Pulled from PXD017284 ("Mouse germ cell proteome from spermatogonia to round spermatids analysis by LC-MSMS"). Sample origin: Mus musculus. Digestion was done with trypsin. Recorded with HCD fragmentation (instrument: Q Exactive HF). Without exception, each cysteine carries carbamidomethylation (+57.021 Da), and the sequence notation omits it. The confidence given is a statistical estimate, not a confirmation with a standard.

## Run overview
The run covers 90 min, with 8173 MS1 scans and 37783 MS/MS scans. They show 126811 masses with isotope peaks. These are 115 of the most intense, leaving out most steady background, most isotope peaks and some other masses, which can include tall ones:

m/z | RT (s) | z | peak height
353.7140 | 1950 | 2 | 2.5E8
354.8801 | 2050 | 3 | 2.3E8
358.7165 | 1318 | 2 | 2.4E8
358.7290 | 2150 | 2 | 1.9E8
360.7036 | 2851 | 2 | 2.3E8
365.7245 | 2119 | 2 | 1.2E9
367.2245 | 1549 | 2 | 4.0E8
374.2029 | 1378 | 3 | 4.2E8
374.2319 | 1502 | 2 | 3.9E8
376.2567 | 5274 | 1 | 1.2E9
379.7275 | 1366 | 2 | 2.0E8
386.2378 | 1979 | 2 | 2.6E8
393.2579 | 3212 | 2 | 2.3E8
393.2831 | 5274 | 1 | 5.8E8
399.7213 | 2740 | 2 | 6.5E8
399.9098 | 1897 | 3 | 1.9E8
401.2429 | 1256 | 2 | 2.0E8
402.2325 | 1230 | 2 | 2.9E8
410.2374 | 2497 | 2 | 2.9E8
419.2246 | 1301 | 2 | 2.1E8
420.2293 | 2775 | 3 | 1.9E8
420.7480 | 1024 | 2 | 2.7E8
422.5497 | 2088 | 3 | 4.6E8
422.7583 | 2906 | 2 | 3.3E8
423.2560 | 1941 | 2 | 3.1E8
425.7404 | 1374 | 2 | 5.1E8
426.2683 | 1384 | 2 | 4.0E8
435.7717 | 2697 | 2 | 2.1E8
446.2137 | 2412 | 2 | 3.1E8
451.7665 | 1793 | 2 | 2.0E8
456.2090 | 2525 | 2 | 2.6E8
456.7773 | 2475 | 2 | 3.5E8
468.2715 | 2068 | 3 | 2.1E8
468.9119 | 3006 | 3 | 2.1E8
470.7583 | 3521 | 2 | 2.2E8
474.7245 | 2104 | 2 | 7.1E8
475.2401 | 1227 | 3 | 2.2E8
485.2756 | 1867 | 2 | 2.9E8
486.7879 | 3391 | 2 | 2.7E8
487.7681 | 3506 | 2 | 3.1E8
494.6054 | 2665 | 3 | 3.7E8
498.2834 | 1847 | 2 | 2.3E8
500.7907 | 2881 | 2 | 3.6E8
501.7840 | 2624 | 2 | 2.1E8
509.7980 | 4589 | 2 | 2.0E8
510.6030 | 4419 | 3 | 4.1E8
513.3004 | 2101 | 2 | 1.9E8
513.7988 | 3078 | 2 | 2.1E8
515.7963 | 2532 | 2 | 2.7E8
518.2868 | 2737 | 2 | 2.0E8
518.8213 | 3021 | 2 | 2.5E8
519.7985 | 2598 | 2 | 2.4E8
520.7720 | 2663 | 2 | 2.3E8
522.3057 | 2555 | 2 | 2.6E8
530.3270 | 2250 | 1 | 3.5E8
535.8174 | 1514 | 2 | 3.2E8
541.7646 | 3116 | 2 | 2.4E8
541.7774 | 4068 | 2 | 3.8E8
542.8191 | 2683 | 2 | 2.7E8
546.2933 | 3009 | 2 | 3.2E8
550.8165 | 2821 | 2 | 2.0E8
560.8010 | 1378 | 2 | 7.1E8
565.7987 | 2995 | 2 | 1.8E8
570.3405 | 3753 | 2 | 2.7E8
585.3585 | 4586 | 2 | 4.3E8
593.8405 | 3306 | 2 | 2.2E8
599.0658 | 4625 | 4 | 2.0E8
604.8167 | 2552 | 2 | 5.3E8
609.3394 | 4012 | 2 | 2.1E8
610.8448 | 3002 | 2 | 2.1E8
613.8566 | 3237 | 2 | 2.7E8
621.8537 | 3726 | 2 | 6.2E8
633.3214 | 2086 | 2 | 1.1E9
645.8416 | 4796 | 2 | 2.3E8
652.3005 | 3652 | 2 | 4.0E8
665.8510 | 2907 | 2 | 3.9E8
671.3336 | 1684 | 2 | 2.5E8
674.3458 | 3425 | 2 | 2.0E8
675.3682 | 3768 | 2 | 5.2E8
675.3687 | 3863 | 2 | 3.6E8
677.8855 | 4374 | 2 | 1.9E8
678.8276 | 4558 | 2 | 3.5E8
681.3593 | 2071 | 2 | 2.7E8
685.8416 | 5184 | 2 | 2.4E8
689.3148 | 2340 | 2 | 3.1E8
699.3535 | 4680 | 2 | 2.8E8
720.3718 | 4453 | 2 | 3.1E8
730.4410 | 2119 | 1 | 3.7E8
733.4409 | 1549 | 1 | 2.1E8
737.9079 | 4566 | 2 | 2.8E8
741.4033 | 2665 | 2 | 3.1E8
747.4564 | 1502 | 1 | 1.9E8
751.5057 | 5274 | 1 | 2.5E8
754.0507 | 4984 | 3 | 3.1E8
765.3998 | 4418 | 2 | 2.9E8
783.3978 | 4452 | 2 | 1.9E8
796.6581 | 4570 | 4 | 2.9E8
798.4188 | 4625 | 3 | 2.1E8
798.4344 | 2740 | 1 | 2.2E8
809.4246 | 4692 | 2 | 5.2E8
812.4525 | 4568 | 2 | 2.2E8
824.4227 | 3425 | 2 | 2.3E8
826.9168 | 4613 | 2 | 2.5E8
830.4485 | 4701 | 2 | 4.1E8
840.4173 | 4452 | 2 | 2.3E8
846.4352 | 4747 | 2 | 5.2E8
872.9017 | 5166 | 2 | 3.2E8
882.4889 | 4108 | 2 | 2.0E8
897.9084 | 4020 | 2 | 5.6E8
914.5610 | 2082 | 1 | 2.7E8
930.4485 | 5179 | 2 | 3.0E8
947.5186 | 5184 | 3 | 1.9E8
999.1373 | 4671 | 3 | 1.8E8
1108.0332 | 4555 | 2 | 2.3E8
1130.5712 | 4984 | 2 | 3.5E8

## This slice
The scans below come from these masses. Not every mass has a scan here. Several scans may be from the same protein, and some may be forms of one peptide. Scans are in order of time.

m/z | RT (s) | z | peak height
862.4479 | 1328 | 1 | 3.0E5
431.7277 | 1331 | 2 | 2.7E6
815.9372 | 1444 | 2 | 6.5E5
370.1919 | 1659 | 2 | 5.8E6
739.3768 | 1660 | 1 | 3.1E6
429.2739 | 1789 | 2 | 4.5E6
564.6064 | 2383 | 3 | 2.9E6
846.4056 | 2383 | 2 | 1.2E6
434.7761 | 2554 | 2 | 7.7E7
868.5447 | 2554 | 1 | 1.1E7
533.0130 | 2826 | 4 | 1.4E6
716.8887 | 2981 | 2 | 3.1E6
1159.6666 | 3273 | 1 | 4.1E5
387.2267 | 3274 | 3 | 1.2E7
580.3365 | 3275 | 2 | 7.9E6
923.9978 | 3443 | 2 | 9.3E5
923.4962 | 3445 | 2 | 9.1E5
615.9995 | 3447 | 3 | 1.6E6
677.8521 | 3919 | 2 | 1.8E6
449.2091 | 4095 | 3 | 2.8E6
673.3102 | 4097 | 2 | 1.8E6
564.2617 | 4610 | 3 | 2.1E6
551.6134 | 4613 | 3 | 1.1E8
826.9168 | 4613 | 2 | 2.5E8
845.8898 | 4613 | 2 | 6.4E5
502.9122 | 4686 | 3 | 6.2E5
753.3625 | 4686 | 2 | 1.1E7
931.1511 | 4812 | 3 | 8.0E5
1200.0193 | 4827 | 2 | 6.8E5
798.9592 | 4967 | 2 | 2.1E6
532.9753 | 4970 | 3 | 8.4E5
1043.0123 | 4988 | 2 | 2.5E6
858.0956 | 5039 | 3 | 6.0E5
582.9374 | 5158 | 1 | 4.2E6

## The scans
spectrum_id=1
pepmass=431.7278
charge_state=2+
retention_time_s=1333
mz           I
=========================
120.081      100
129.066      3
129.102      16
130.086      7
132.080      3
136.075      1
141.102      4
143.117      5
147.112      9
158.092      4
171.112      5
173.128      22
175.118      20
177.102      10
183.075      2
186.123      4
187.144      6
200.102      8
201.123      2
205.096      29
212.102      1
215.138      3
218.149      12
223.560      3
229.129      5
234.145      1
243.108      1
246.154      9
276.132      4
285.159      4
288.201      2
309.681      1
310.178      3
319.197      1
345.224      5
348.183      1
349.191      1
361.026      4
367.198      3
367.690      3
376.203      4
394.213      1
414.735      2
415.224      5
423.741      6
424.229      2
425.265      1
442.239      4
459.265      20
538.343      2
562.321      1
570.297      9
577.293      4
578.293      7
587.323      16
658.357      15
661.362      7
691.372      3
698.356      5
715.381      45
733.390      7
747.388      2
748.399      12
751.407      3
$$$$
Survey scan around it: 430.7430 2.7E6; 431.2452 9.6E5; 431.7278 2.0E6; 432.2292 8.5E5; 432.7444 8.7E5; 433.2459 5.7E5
Fragment matches: y1 +R 175.12, y2 +A 246.15, y3 +V 345.22, y4 +N 459.27, y5 +Q 587.32, y6 +A 658.36, y7 +G 715.38, b2 +FG 205.10, b3 +A 276.13, y1-NH3 158.09, y2-NH3 229.13, y4-NH3 442.24, y5-NH3 570.30, y7-NH3 698.36, a2 177.10, internal GA 129.07, internal VA-CO 143.12, internal VA 171.11, internal AQ 200.10, internal QN 243.11, immonium F 120.08
Ranked matches: {"FGAQNVAR": 0.99}
Protein: Telomeric repeat-binding factor 2-interacting protein 1 (Terf2ip, Q91VL8)

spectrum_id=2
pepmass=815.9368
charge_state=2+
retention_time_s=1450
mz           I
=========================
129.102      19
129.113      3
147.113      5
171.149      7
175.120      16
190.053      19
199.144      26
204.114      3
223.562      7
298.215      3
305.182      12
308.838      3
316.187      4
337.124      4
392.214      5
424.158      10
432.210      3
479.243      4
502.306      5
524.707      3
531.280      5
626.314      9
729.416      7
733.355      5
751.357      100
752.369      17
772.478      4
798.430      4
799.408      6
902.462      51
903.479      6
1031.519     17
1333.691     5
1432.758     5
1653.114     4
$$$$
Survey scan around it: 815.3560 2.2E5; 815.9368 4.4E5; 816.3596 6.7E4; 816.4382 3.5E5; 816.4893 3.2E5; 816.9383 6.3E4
Fragment matches: y1 +R 175.12, y9 902.46, y10 +E 1031.52, y13 +SSK 1333.69, y14 +V 1432.76, b2 +VV 199.14, b3 +V 298.22, b7 729.42, a2 171.15, internal SSKE 432.21, immonium R 129.11
Ranked matches: {"VVVSSKEPAVSANSTR": 0.90}
Protein: WD repeat and HMG-box DNA-binding protein 1 (Wdhd1, P59328)

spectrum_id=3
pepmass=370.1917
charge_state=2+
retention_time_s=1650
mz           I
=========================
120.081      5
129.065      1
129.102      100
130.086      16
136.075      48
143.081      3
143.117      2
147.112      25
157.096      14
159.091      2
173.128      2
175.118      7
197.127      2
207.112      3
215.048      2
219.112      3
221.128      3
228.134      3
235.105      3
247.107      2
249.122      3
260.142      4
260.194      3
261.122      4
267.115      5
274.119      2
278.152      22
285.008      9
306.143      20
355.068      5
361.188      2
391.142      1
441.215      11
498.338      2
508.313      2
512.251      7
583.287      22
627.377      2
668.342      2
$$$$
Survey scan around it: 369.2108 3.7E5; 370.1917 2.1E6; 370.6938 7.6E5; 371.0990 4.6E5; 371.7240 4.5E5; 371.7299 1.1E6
Fragment matches: y1 +K 147.11, y2 +M 278.15, y3 +Y 441.22, y4 +A 512.25, y5 +A 583.29, b2 +GV 157.10, b3 +A 228.13, y1-NH3 130.09, y2-H2O 260.14, y2-NH3 261.12, a2 129.10, parent-H2O(2+) 361.19, internal AA 143.08, internal AY-CO 207.11, internal AY 235.11, internal AAY 306.14, immonium Y 136.08
Ranked matches: {"GVAAYMK": 0.99}
Protein: DNA polymerase delta catalytic subunit (Pold1, P52431)

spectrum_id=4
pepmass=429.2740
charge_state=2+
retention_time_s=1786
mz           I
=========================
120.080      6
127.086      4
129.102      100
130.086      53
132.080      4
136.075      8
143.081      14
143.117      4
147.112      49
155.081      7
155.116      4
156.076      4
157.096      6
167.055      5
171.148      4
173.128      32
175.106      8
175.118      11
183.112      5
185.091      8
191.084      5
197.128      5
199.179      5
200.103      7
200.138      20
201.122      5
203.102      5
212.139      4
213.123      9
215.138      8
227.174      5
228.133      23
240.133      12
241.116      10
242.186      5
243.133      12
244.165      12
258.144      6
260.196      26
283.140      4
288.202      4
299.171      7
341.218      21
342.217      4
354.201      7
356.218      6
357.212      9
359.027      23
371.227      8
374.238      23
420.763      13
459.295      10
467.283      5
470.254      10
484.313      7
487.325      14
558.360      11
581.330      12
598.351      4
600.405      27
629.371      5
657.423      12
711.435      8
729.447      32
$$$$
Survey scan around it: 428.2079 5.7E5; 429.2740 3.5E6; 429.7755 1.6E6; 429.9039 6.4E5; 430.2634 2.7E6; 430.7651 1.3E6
Fragment matches: y1 +K 147.11, y2 +I 260.20, y3 +N 374.24, y4 +I 487.33, y4(2+) 244.17, y5 +L 600.41, y6 +E 729.45, b2 +KE 258.14, b3 +L 371.23, b4 +I 484.31, b5 +N 598.35, b6 +I 711.44, b6(2+) 356.22, y1-H2O 129.10, y1-NH3 130.09, y2-H2O 242.19, y3-NH3 357.21, b2-H2O 240.13, b2-NH3 241.12, b3-NH3 354.20, b4-NH3 467.28, b5-NH3 581.33, parent-NH3(2+) 420.76, internal LI-CO 199.18, internal IN-CO 200.14, internal EL-CO 215.14, internal LI 227.17, internal IN 228.13, internal EL 243.13, internal LIN 341.22
Ranked matches: {"KELINIK": 0.50, "KELLNLK": 0.50}
I/L variants: identical fragment masses.
Protein: DNA repair protein RAD51 homolog 1 (Rad51, Q08297) (or a close relative)

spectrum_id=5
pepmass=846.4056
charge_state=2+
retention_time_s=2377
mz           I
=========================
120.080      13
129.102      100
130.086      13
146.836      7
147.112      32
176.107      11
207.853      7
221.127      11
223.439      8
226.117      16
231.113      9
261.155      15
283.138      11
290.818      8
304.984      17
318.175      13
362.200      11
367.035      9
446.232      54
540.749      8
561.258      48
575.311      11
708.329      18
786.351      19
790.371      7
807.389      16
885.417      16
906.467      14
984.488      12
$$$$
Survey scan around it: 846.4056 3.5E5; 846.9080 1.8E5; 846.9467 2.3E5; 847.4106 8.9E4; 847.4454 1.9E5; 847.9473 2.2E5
Fragment matches: y1 +K 147.11, y2 +N 261.16, y3 +G 318.18, y5 +GA 446.23, y6 +N[+0.9840] 561.26, y7 +F 708.33, y8 +V 807.39, y9 +V 906.47, b7 786.35, b8 +V 885.42, b9 +V 984.49, y1-H2O 129.10, y1-NH3 130.09, y8-NH3 790.37, b2-H2O 231.11, a2 221.13, immonium F 120.08
Ranked matches: {"FTTNANHVVFN[+0.9840]GAGNK": 0.98}
Protein: WD repeat and HMG-box DNA-binding protein 1 (Wdhd1, P59328)

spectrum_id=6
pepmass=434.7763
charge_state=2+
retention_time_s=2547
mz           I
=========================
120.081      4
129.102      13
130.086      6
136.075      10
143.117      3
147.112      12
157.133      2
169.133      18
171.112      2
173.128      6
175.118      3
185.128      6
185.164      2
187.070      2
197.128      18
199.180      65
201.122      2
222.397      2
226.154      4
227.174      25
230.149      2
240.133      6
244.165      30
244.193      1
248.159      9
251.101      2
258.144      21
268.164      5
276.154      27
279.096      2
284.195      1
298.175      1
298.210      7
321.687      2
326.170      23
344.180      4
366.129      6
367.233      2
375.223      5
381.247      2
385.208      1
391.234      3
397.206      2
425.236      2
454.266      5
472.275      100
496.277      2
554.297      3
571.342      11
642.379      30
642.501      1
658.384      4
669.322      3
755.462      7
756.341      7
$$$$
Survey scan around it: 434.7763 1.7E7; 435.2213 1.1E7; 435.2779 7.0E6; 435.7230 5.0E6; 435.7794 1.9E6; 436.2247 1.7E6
Fragment matches: y1 +K 147.11, y2 +E 276.15, y3 +V 375.22, y4 +P 472.28, y5 +V 571.34, y6 +A 642.38, y7 +L 755.46, b2 +LL 227.17, b3 +A 298.21, y1-H2O 129.10, y1-NH3 130.09, y2-H2O 258.14, y4-H2O 454.27, a2 199.18, internal AV-CO 143.12, internal LA-CO 157.13, internal VP-CO 169.13, internal AV 171.11, internal LA 185.13, internal VP 197.13, internal AVP 268.16, internal LAV 284.20, internal PVE 326.17, internal AVPV 367.23, internal LAVP 381.25, internal VPVE 425.24
Ranked matches: {"LLAVPVEK": 0.99}
Protein: WD repeat and HMG-box DNA-binding protein 1 (Wdhd1, P59328)

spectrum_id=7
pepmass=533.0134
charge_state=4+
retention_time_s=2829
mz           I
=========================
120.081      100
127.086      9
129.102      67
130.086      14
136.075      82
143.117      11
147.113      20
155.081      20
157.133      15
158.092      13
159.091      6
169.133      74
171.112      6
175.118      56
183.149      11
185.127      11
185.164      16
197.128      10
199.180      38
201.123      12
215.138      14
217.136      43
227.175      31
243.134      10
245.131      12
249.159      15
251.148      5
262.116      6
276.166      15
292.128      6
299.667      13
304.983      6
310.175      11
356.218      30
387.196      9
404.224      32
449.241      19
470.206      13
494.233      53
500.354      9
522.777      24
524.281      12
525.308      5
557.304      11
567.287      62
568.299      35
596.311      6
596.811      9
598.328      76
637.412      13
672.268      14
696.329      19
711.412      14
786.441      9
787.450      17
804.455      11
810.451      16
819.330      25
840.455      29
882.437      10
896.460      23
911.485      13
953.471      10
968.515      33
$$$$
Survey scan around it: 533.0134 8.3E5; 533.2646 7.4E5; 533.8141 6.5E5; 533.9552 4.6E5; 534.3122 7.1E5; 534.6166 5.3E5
Fragment matches: y1 +R 175.12, y2 +T 276.17, y3 +Q 404.22, y4 +Y 567.29, y5 +E 696.33, b8(2+) 449.24, b9(2+) +F 522.78, b10(2+) +F 596.31, y1-NH3 158.09, y3-NH3 387.20, immonium F 120.08, immonium Y 136.08
Ranked matches: {"KLEASRPDFFNQEYQTR": 0.99}
Protein: Cytosolic iron-sulfur assembly component 3 (Ciao3, Q7TMW6)
Further peaks fit a co-eluting peptide: LLEIPPQTR (2+, m/z 533.81): b2 227.18, b3 356.22, y5 598.33, y6 711.41, y7 840.46

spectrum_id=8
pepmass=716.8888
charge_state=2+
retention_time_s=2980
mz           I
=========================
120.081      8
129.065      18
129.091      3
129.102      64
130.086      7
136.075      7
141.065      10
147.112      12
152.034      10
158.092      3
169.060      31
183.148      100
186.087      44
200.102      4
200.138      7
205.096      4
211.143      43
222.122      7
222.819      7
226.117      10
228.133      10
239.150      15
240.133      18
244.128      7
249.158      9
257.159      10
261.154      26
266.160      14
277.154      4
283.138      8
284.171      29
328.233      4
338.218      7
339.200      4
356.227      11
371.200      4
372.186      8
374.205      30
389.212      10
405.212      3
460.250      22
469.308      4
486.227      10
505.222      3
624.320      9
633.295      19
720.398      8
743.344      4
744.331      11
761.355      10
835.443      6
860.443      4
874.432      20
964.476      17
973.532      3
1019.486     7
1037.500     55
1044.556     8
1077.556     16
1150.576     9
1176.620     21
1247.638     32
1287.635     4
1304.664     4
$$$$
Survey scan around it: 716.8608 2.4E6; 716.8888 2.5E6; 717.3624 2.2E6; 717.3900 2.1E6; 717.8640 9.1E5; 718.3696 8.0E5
Fragment matches: y1 +K 147.11, y2 +N 261.15, y3 +Q 389.21, y4 +A 460.25, y6 +FI 720.40, y8 +ED 964.48, y9 +I 1077.56, y10 +V 1176.62, y11 +Q 1304.66, b2 +KQ 257.16, b3 +V 356.23, b4 +I 469.31, b7 +EDF 860.44, b8 +I 973.53, b9 +A 1044.56, y1-H2O 129.10, y1-NH3 130.09, y2-NH3 244.13, y3-H2O 371.20, y3-NH3 372.19, y11-NH3 1287.64, b2-H2O 239.15, b2-NH3 240.13, b3-H2O 338.22, b3-NH3 339.20, a3 328.23, immonium F 120.08
Ranked matches: {"KQVIEDFIAQNK": 0.99}
Protein: DnaJ homolog subfamily C member 16 (Dnajc16, Q80TN4)

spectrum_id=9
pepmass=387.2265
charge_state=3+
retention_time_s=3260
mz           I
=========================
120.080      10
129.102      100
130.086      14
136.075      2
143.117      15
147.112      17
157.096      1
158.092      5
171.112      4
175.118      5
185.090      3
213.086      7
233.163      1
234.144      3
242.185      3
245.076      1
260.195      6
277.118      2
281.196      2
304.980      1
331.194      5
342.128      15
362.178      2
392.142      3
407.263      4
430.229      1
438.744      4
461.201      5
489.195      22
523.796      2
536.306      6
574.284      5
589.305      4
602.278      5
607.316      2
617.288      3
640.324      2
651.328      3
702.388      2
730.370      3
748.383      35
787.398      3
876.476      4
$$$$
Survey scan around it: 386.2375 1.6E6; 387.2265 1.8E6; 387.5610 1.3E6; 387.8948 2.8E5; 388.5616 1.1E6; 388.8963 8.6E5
Fragment matches: y1 +K 147.11, y2 +I 260.20, y3 +F 407.26, y4 +E 536.31, y5 +D 651.33, y6 +P 748.38, y7 +K 876.48, y7(2+) 438.74, y9(2+) +GL 523.80, b2 +LG 171.11, y1-H2O 129.10, y1-NH3 130.09, y2-H2O 242.19, y6-H2O 730.37, y7-NH3(2+) 430.23, a2 143.12, internal PDE 342.13, internal DEF 392.14, internal PDEF 489.20, internal PDEFI 602.28, immonium F 120.08
Ranked matches: {"LGLKPDEFIK": 0.99}
Protein: DNA polymerase delta catalytic subunit (Pold1, P52431)

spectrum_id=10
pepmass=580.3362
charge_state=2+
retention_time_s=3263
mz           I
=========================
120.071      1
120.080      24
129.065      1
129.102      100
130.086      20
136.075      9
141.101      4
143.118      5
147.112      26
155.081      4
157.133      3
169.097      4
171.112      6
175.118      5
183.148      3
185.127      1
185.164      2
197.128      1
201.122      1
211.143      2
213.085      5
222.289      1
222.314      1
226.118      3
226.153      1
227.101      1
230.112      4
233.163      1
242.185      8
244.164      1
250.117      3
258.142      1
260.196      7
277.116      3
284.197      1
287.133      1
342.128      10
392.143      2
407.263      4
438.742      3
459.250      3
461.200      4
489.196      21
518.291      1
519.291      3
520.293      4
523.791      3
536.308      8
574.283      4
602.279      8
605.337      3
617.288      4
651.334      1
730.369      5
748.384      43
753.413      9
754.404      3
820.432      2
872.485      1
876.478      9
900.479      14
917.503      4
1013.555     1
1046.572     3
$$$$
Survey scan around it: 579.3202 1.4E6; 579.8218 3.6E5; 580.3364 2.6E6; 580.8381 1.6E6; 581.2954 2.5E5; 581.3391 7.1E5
Same neutral mass as scan 9, in a different charge state and at about the same time. The peaks in common include that scan's y2, y3, y4, y5, y6, y7, y7(2+) and y9(2+).
Fragment matches: y1 +K 147.11, y2 +I 260.20, y3 +F 407.26, y4 +E 536.31, y5 +D 651.33, y6 +P 748.38, y7 +K 876.48, y7(2+) 438.74, y9 +GL 1046.57, y9(2+) 523.79, b2 +LG 171.11, b3 +L 284.20, b7 753.41, b8 +F 900.48, b9 +I 1013.56, y1-H2O 129.10, y1-NH3 130.09, y2-H2O 242.19, y4-H2O 518.29, y6-H2O 730.37, a2 143.12, a8 872.49, internal PD 213.09, internal KP 226.15, internal EF 277.12, internal PDE 342.13, internal DEF 392.14, internal PDEF 489.20, internal PDEFI 602.28, immonium F 120.08
Ranked matches: {"LGLKPDEFIK": 0.99}
Protein: DNA polymerase delta catalytic subunit (Pold1, P52431)

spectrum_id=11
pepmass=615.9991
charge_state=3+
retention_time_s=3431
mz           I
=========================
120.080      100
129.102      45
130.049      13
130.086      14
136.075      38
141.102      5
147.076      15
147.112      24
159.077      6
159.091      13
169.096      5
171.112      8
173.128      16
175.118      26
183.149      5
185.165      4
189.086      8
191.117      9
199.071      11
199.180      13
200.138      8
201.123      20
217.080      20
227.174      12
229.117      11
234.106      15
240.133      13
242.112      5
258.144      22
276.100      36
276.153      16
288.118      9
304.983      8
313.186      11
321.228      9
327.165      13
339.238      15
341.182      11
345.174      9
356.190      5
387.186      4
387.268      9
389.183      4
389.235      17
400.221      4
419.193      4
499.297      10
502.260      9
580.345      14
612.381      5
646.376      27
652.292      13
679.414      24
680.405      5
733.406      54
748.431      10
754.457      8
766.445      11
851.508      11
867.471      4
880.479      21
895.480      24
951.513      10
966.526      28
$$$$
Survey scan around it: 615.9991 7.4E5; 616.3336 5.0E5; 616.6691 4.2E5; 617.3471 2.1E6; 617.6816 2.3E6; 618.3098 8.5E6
Fragment matches: y1 +K 147.11, y2 +E 276.15, y3 +I 389.24, y6 +GTV 646.38, y7 +S 733.41, y8 +F 880.48, y9 +A 951.51, b3 +KPL 339.24, b6 +PSG 580.35, b7 +V 679.41, b8 +S 766.45, b9 +E 895.48, b10 +A 966.53, y1-H2O 129.10, y1-NH3 130.09, y2-H2O 258.14, b3-H2O 321.23, b8-H2O 748.43, internal GT 159.08, internal TV-CO 173.13, internal SE-CO 189.09, internal SE-H2O 199.07, internal TV 201.12, internal SE 217.08, internal PSG 242.11, internal SEA 288.12, internal PSGV 341.18, internal SGTV 345.17, internal VSEA 387.19, immonium F 120.08
Ranked matches: {"KPLPSGVSEAFSGTVIEK": 0.99}
Protein: Unconventional prefoldin RPB5 interactor (Uri1, Q3TLD5)

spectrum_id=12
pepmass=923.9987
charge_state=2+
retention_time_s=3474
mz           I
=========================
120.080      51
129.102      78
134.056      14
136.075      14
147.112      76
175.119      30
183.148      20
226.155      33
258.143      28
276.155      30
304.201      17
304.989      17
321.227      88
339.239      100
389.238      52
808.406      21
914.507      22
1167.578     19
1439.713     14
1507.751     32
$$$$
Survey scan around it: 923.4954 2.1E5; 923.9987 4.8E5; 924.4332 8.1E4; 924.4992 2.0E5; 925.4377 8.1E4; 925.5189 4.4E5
Fragment matches: y1 +K 147.11, y2 +E 276.16, y3 +I 389.24, y11 1167.58, y15 1507.75, b2 +KP 226.16, b3 +L 339.24, y1-H2O 129.10, y2-H2O 258.14, b3-H2O 321.23, immonium F 120.08
Ranked matches: {"KPLPSGVSEAFSGTVIEK with an M+1 precursor": 0.90}
Protein: Unconventional prefoldin RPB5 interactor (Uri1, Q3TLD5)

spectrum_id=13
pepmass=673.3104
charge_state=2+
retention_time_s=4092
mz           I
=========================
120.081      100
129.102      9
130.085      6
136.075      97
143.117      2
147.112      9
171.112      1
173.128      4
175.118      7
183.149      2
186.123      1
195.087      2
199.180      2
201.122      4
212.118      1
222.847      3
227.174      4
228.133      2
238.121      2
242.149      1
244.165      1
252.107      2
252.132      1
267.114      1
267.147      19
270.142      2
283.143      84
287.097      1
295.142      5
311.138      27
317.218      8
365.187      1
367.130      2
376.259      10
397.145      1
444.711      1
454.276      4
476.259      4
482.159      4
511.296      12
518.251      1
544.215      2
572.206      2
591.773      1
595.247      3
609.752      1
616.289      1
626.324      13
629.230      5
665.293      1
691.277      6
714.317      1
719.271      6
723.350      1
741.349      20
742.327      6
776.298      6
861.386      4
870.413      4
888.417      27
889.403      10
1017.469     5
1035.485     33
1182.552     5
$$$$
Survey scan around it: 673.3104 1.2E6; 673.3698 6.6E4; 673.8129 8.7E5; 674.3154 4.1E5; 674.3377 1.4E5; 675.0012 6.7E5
Fragment matches: y1 +K 147.11, y3 +GL 317.22, y4 +H 454.28, y5 +G 511.30, y6 +D 626.32, y7 +D 741.35, y8 +F 888.42, y8(2+) 444.71, y9 +F 1035.49, y9(2+) 518.25, y10 +F 1182.55, b2 +YF 311.14, y1-H2O 129.10, y1-NH3 130.09, y8-H2O 870.41, y9-H2O 1017.47, a2 283.14, internal GL-CO 143.12, internal GL 171.11, internal GH 195.09, internal GHG 252.11, internal FF-CO 267.15, internal FF 295.14, immonium F 120.08, immonium Y 136.08
Ranked matches: {"YFFFDDGHGLK": 0.99}
Protein: Adipocyte-related X-chromosome expressed sequence 1 (Arxes1, C0HK79)

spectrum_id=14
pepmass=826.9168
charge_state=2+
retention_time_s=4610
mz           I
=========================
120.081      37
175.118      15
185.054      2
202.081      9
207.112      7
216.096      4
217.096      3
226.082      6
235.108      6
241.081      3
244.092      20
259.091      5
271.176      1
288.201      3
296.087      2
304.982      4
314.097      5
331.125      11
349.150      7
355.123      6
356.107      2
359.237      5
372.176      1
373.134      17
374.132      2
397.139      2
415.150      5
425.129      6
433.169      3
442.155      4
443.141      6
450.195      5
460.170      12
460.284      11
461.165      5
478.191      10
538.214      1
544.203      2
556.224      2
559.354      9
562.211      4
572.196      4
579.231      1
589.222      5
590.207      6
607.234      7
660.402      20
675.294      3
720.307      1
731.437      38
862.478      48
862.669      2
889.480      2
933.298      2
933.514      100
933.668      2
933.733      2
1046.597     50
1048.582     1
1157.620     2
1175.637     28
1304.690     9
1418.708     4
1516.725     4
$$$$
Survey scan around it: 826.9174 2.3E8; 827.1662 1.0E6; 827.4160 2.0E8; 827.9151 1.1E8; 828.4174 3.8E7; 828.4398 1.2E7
Fragment matches: y1 +R 175.12, y2 +L 288.20, y3 +A 359.24, y4 +T 460.28, y5 +V 559.35, y6 +T 660.40, y7 +A 731.44, y8 +M 862.48, y9 +A 933.51, y10 +I 1046.60, y11 +E 1175.64, y12 +E 1304.69, b2 +FS 235.11, b3 +N 349.15, b4 +E 478.19, b5 +E 607.23, y2-NH3 271.18, y11-H2O 1157.62, b2-H2O 217.10, b4-NH3 461.17, b5-H2O 589.22, b5-NH3 590.21, a2 207.11, a4 450.20, internal SN 202.08, internal NE-CO 216.10, internal NE-H2O 226.08, internal EE-H2O 241.08, internal NE 244.09, internal EE 259.09, internal SNE 331.13, internal NEE-H2O 355.12, internal EEI 372.18, internal NEE 373.13, immonium F 120.08
Ranked matches: {"FSNEEIAMATVTALR": 0.99}
Protein: Fructose-bisphosphate aldolase A (Aldoa, P05064)

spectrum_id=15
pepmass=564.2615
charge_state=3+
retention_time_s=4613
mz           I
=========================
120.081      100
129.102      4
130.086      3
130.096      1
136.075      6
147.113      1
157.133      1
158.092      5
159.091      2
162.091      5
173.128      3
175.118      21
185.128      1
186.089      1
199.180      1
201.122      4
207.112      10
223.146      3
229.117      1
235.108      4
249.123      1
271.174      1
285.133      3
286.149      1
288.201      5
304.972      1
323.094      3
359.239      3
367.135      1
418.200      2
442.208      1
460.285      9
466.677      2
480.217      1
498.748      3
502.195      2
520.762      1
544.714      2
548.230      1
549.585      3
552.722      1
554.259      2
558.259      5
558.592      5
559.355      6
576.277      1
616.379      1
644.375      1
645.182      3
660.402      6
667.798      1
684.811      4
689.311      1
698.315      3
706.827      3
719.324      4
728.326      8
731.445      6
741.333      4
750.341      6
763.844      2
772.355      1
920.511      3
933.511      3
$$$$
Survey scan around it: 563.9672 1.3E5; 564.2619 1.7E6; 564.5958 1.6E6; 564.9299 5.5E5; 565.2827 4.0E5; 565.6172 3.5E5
Against scan 14, the neutral mass is about 37.94 Da heavier. Shared peaks include scan 14's y1, y2, y3, y4, y5, y6, y7 and y9. Moved by the same mass: that scan's b5 to 645.18.
Fragment matches: y1 +R 175.12, y2 +L 288.20, y3 +A 359.24, y4 +T 460.29, y5 +V 559.36, y6 +T 660.40, y7 +A 731.45, y9 +AM 933.51, y14(2+) 772.36, b2 +FS 235.11, b5 +NE[+37.9469]E 645.18, y1-NH3 158.09, y2-NH3 271.17, y14-NH3(2+) 763.84, a2 207.11, parent-H2O(3+) 558.26, parent-NH3(3+) 558.59, internal IA-CO 157.13, internal TV-CO 173.13, internal IA 185.13, internal TV 201.12, immonium F 120.08
Ranked matches: {"FSNEEIAMATVTALR plus a calcium ion in place of two protons (+37.947 Da), site not determined": 0.90}
Protein: Fructose-bisphosphate aldolase A (Aldoa, P05064)

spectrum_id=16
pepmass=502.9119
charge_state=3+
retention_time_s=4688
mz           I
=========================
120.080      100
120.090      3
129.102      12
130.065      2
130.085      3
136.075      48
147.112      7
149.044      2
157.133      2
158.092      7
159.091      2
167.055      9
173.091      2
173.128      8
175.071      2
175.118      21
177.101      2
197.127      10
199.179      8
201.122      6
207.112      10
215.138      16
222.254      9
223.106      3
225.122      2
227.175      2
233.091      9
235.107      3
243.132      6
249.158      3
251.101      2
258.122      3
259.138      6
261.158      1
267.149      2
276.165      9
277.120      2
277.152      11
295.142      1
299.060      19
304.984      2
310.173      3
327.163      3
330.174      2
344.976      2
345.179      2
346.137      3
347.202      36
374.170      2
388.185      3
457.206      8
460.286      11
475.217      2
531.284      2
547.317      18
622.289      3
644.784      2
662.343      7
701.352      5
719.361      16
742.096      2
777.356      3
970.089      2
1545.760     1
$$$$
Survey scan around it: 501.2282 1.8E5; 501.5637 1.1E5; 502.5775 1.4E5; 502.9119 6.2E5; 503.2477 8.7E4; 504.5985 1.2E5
Fragment matches: y1 +R 175.12, y2 +T 276.17, y3 +A 347.20, y4 +L 460.29, y5 +S 547.32, y6 +D 662.34, y7 +G 719.36, b2 +EL 243.13, y1-NH3 158.09, y2-NH3 259.14, y3-NH3 330.17, y7-H2O 701.35, b2-H2O 225.12, b3-H2O 388.19, b4-H2O 475.22, b5-H2O 622.29, a2 215.14, internal AT 173.09, internal SL-CO 173.13, internal SL 201.12, internal SF-CO 207.11, internal YS-CO 223.11, internal YS-H2O 233.09, internal SF 235.11, internal LY-CO 249.16, internal YS 251.10, internal FF-CO 267.15, internal LY 277.15, internal FF 295.14, immonium F 120.08, immonium Y 136.08
Ranked matches: {"ELYSFFGDSLATR with an M+1 precursor": 0.99}
Protein: TAF6-like RNA polymerase II p300/CBP-associated factor-associated factor 65 kDa subunit 6L (Taf6l, Q8R2K4)

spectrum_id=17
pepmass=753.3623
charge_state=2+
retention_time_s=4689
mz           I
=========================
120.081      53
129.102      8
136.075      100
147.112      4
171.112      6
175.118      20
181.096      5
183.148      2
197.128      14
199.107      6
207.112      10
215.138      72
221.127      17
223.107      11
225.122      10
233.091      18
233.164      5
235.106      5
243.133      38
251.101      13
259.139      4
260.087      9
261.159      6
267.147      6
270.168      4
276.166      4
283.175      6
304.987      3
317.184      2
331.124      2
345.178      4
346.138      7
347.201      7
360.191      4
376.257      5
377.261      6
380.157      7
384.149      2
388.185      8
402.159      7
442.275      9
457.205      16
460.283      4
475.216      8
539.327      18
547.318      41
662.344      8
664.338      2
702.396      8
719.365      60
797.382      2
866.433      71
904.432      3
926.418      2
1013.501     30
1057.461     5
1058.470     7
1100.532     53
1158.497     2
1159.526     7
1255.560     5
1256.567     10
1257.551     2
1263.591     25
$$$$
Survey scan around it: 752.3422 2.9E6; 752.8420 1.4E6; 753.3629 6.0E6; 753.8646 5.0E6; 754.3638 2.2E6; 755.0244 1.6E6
Fragment matches: y1 +R 175.12, y2 +T 276.17, y3 +A 347.20, y4 +L 460.28, y5 +S 547.32, y6 +D 662.34, y7 +G 719.37, y8 +F 866.43, y9 +F 1013.50, y10 +S 1100.53, y11 +Y 1263.59, b2 +EL 243.13, b10 1159.53, y2-NH3 259.14, y4-H2O 442.28, b2-H2O 225.12, b3-H2O 388.19, b4-H2O 475.22, a2 215.14, internal SF-CO 207.11, internal YS-CO 223.11, internal YS-H2O 233.09, internal SF 235.11, internal YS 251.10, internal GDS 260.09, immonium F 120.08, immonium Y 136.08
Ranked matches: {"ELYSFFGDSLATR": 0.99}
Protein: TAF6-like RNA polymerase II p300/CBP-associated factor-associated factor 65 kDa subunit 6L (Taf6l, Q8R2K4)

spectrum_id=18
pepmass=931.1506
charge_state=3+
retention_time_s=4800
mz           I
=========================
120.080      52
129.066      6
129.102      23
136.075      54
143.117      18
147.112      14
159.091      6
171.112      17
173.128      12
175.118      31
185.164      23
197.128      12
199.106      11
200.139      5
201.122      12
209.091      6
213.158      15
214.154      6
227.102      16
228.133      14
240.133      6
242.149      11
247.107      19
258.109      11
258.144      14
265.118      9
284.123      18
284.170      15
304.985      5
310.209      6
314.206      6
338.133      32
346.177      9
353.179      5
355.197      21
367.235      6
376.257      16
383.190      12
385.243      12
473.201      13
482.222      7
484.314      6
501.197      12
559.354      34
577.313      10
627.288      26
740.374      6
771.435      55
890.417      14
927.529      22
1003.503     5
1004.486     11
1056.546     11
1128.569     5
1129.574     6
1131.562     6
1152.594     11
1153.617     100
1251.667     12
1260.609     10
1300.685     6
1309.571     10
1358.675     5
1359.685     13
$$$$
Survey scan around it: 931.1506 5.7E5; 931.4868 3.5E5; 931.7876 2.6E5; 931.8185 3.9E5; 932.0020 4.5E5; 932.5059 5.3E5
Fragment matches: y1 +R 175.12, y5 559.35, y7 +PD 771.44, y9 +GV 927.53, y11 +PE 1153.62, y11(2+) 577.31, y12 +F 1300.69, b2 +LV 213.16, b3 +T 314.21, b4 +A 385.24, b5 +V 484.31, b4-H2O 367.24, a2 185.16, internal AV-CO 143.12, internal AV 171.11, internal VT-CO 173.13, internal VP 197.13, internal PE-CO 199.11, internal VQ-CO 200.14, internal VT 201.12, internal PE-H2O 209.09, internal PE 227.10, internal VQ 228.13, internal AVS-H2O 240.13, internal YT-H2O 247.11, internal AVS 258.14, internal YT 265.12, internal PEG 284.12, internal TFP 346.18, internal PEGV 383.19, immonium F 120.08, immonium Y 136.08
Ranked matches: {"LVTAVSNN[+0.9840]TVQVYTFPEGVPDGILTR": 0.50, "LVTAVSN[+0.9840]NTVQVYTFPEGVPDGILTR": 0.35}
The site of the modification is ambiguous.
Protein: WD repeat and HMG-box DNA-binding protein 1 (Wdhd1, P59328)

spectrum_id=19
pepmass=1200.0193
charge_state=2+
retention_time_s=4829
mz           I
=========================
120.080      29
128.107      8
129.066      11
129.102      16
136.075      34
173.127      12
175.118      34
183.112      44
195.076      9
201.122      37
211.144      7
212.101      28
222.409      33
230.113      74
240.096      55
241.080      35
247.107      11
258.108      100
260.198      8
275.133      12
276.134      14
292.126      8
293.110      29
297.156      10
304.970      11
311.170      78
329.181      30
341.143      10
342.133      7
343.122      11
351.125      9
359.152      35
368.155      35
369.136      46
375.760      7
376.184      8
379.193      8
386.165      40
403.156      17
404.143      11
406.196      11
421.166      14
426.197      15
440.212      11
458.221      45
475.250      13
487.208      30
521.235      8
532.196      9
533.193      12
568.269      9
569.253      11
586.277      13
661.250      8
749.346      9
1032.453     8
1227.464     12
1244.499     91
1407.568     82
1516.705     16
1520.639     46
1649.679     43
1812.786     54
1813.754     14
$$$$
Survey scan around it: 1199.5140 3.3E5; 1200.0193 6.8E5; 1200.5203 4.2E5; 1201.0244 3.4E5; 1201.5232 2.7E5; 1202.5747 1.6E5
Fragment matches: none made
Ranked matches: none found

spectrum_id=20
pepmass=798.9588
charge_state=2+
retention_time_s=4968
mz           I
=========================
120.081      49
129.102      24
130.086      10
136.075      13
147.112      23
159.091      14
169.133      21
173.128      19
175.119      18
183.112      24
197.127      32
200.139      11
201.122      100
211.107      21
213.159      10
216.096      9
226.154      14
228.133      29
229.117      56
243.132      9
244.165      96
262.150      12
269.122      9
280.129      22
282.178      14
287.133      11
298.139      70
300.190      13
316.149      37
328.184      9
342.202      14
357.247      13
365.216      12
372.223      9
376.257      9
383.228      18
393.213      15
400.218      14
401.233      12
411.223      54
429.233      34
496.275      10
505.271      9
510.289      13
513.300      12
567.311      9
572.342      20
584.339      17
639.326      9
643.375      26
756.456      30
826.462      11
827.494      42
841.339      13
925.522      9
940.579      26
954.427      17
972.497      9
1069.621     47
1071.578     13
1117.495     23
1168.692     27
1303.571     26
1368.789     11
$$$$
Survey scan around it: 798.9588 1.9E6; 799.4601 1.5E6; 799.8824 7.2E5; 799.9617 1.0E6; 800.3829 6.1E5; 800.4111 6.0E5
Fragment matches: y1 +K 147.11, y2 +P 244.17, y3 +I 357.25, y5 +TN 572.34, y6 +A 643.38, y7 +L 756.46, y8 +A 827.49, y9 +L 940.58, y10 +E 1069.62, y11 +V 1168.69, b2 +EV 229.12, b3 +S 316.15, b4 +L 429.23, y1-H2O 129.10, y1-NH3 130.09, y2-H2O 226.15, b2-H2O 211.11, b3-H2O 298.14, b4-H2O 411.22, b5-H2O 510.29, b6-H2O 639.33, a2 201.12, internal NI-CO 200.14, internal LV 213.16, internal TN 216.10, internal NI 228.13, internal EL 243.13, internal ATN-H2O 269.12, internal VSL-H2O 282.18, internal ATN 287.13, internal VSL 300.19, internal LVE 342.20, internal LATN 400.22
Ranked matches: {"EVSLVELALATNIPK": 0.99}
Protein: TAF6-like RNA polymerase II p300/CBP-associated factor-associated factor 65 kDa subunit 6L (Taf6l, Q8R2K4)

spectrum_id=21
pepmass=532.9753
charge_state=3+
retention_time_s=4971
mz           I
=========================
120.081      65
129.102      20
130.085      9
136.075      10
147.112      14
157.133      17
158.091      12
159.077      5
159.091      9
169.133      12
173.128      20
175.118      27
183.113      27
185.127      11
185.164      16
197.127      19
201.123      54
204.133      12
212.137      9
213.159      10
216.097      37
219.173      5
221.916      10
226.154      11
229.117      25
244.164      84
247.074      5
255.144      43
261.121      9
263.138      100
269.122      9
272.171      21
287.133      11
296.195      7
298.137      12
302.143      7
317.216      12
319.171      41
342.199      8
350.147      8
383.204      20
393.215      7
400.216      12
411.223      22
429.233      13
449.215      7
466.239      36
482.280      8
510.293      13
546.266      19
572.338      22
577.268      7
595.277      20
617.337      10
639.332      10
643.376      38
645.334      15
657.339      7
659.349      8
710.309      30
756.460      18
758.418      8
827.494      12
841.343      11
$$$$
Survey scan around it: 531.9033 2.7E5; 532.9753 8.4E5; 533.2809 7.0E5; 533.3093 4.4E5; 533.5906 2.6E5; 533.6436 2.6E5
The same neutral mass as scan 20, at another charge and at about the same time. Shared peaks include that scan's b2, b4, y1, y2, y5, y6, y7 and y8.
Fragment matches: y1 +K 147.11, y2 +P 244.16, y5 +TNI 572.34, y6 +A 643.38, y7 +L 756.46, y8 +A 827.49, b2 +EV 229.12, b4 +SL 429.23, b6 +VE 657.34, y1-H2O 129.10, y1-NH3 130.09, y2-H2O 226.15, b3-H2O 298.14, b4-H2O 411.22, b5-H2O 510.29, b6-H2O 639.33, a2 201.12, internal ATN-H2O 269.12, internal ATN 287.13, internal LVE 342.20, internal LATN 400.22
Ranked matches: {"EVSLVELALATNIPK": 0.99}
Protein: TAF6-like RNA polymerase II p300/CBP-associated factor-associated factor 65 kDa subunit 6L (Taf6l, Q8R2K4)
Further peaks fit a co-eluting peptide: VPVWYIMDEFGSR (3+, m/z 533.59): y1 175.12, b2 197.13, b3 296.20, y3 319.17, y4 466.24, y5 595.28, b5 645.33, y6 710.31, b6 758.42, y7 841.34

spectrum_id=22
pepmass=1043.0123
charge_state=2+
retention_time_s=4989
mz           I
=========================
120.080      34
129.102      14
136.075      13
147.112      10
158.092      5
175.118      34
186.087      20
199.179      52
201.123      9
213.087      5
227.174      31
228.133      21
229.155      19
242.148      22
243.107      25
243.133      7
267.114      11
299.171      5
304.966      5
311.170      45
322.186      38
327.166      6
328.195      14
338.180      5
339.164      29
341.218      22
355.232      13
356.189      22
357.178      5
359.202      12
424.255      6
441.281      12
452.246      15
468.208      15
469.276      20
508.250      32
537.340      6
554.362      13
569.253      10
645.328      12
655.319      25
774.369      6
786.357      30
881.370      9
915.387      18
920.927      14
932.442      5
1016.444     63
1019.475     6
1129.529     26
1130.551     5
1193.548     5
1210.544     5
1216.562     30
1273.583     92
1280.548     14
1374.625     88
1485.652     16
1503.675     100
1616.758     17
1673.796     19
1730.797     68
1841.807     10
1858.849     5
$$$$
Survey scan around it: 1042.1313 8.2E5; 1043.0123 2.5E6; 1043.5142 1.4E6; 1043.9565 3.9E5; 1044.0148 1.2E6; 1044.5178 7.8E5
Fragment matches: y1 +R 175.12, y2 +F 322.19, y4 +GE 508.25, y5 +F 655.32, y6 +M 786.36, y8 +TE 1016.44, y9 +I 1129.53, y10 +S 1216.56, y11 +G 1273.58, y12 +T 1374.63, y13 +E 1503.68, y14 +I 1616.76, y16 +GG 1730.80, y17 +Q 1858.85, b2 +LL 227.17, b3 +Q 355.23, b5 +GG 469.28, y1-NH3 158.09, y13-H2O 1485.65, y17-H2O(2+) 920.93, b5-NH3 452.25, a2 199.18, a5 441.28, internal QG 186.09, internal SI 201.12, internal GGI 228.13, internal LQ 242.15, internal QGG 243.11, internal IE 243.13, internal LQG 299.17, internal LQGG 356.19, internal GGIE 357.18, immonium F 120.08
Ranked matches: {"LLQGGIETGSITEMFGEFR": 0.99}
Protein: DNA repair protein RAD51 homolog 1 (Rad51, Q08297)

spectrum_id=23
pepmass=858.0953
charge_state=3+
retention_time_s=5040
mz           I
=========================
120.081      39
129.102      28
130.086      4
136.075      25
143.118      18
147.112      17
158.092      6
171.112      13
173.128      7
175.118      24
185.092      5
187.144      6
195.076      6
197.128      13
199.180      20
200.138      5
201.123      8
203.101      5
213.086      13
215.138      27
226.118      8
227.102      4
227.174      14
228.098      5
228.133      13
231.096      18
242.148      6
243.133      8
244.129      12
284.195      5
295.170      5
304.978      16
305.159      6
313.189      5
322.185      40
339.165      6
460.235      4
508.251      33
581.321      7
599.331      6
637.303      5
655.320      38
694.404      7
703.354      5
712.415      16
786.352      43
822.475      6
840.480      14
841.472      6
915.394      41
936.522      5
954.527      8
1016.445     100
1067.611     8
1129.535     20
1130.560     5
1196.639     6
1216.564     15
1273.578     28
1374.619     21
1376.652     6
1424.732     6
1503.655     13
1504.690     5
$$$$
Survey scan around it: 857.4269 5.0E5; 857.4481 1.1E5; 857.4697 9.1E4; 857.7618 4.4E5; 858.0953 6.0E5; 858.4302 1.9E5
Fragment matches: y1 +R 175.12, y2 +F 322.19, y3(2+) +E 226.12, y4 +G 508.25, y5 +F 655.32, y6 +M 786.35, y7 +E 915.39, y8 +T 1016.45, y9 +I 1129.54, y10 +S 1216.56, y11 +G 1273.58, y11(2+) 637.30, y12 +T 1374.62, y13 +E 1503.66, b2 +EL 243.13, b5 +DKL 599.33, b6 +L 712.42, b7 +Q 840.48, b9 +GG 954.53, b10 +I 1067.61, b11 +E 1196.64, y1-NH3 158.09, y2-NH3 305.16, b5-H2O 581.32, b6-H2O 694.40, b7-H2O 822.48, b9-H2O 936.52, b14-NH3 1424.73, a2 215.14, internal GI-CO 143.12, internal GI 171.11, internal SI-CO 173.13, internal LL-CO 199.18, internal SI 201.12, internal ET-CO 203.10, internal ET-H2O 213.09, internal LL 227.17, internal GGI 228.13, internal ET 231.10, internal LQ 242.15, internal DK 244.13, immonium F 120.08
Ranked matches: {"ELDKLLQGGIETGSITEMFGEFR with an M+2 precursor": 0.99}
Protein: DNA repair protein RAD51 homolog 1 (Rad51, Q08297)

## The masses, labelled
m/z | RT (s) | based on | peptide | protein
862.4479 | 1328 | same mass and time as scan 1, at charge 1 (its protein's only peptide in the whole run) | FGAQNVAR | Terf2ip (rests on one peptide)
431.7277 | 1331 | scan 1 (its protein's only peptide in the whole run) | FGAQNVAR | Terf2ip (rests on one peptide)
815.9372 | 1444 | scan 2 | VVVSSKEPAVSANSTR | Wdhd1
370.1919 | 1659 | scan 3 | GVAAYMK | Pold1
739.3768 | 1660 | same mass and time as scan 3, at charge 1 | GVAAYMK | Pold1
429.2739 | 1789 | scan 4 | KELINIK (I or L uncertain) | Rad51 (or a close relative)
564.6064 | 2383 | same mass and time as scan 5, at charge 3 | FTTNANHVVFN[+0.9840]GAGNK | Wdhd1
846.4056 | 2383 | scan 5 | FTTNANHVVFN[+0.9840]GAGNK | Wdhd1
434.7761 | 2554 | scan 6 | LLAVPVEK | Wdhd1
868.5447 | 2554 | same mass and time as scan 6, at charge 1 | LLAVPVEK | Wdhd1
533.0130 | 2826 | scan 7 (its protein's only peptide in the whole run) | KLEASRPDFFNQEYQTR | Ciao3 (rests on one peptide)
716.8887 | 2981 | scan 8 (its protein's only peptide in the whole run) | KQVIEDFIAQNK | Dnajc16 (rests on one peptide)
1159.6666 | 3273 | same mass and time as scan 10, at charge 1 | LGLKPDEFIK | Pold1
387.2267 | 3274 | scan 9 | LGLKPDEFIK | Pold1
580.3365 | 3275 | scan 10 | LGLKPDEFIK | Pold1
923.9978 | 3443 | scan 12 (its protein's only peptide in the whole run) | KPLPSGVSEAFSGTVIEK with an M+1 precursor | Uri1 (rests on one peptide)
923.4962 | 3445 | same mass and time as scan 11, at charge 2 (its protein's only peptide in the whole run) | KPLPSGVSEAFSGTVIEK | Uri1 (rests on one peptide)
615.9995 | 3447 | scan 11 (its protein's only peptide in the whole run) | KPLPSGVSEAFSGTVIEK | Uri1 (rests on one peptide)
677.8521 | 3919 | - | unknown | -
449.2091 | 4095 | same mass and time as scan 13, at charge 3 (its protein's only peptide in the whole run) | YFFFDDGHGLK | Arxes1 (rests on one peptide)
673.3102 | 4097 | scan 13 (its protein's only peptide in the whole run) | YFFFDDGHGLK | Arxes1 (rests on one peptide)
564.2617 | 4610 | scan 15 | FSNEEIAMATVTALR and a calcium ion in place of two protons (+37.947 Da), position not fixed by the fragments | Aldoa
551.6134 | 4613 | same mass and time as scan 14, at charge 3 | FSNEEIAMATVTALR | Aldoa
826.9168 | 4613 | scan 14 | FSNEEIAMATVTALR | Aldoa
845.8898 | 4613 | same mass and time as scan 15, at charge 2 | FSNEEIAMATVTALR and a calcium ion in place of two protons (+37.947 Da), position not fixed by the fragments | Aldoa
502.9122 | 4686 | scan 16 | ELYSFFGDSLATR with an M+1 precursor | Taf6l
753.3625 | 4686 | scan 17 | ELYSFFGDSLATR | Taf6l
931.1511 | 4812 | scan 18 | LVTAVSNN[+0.9840]TVQVYTFPEGVPDGILTR (site uncertain) | Wdhd1
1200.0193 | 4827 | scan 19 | unknown | -
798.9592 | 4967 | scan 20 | EVSLVELALATNIPK | Taf6l
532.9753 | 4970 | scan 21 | EVSLVELALATNIPK | Taf6l
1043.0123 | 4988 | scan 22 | LLQGGIETGSITEMFGEFR | Rad51
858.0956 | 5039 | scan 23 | ELDKLLQGGIETGSITEMFGEFR with an M+2 precursor | Rad51
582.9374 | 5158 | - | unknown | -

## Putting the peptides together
- Scans 2, 5, 6 and 18: 4 peptides of WD repeat and HMG-box DNA-binding protein 1 (Wdhd1, P59328). These scans cover residues 67-108, 201-208 and 907-922 of its 1117 residues.
- Scans 3, 9 and 10: 2 peptides of DNA polymerase delta catalytic subunit (Pold1, P52431). These scans cover residues 628-637 and 930-936 of its 1105 residues.
- Scans 4, 22 and 23: 3 peptides of DNA repair protein RAD51 homolog 1 (Rad51, Q08297). These scans cover residues 58-64 and 108-130 of its 339 residues. 1 of the peptides could also come from a close relative.
- Scans 16, 17, 20 and 21: 2 peptides of TAF6-like RNA polymerase II p300/CBP-associated factor-associated factor 65 kDa subunit 6L (Taf6l, Q8R2K4). These scans cover residues 106-120 and 442-454 of its 616 residues.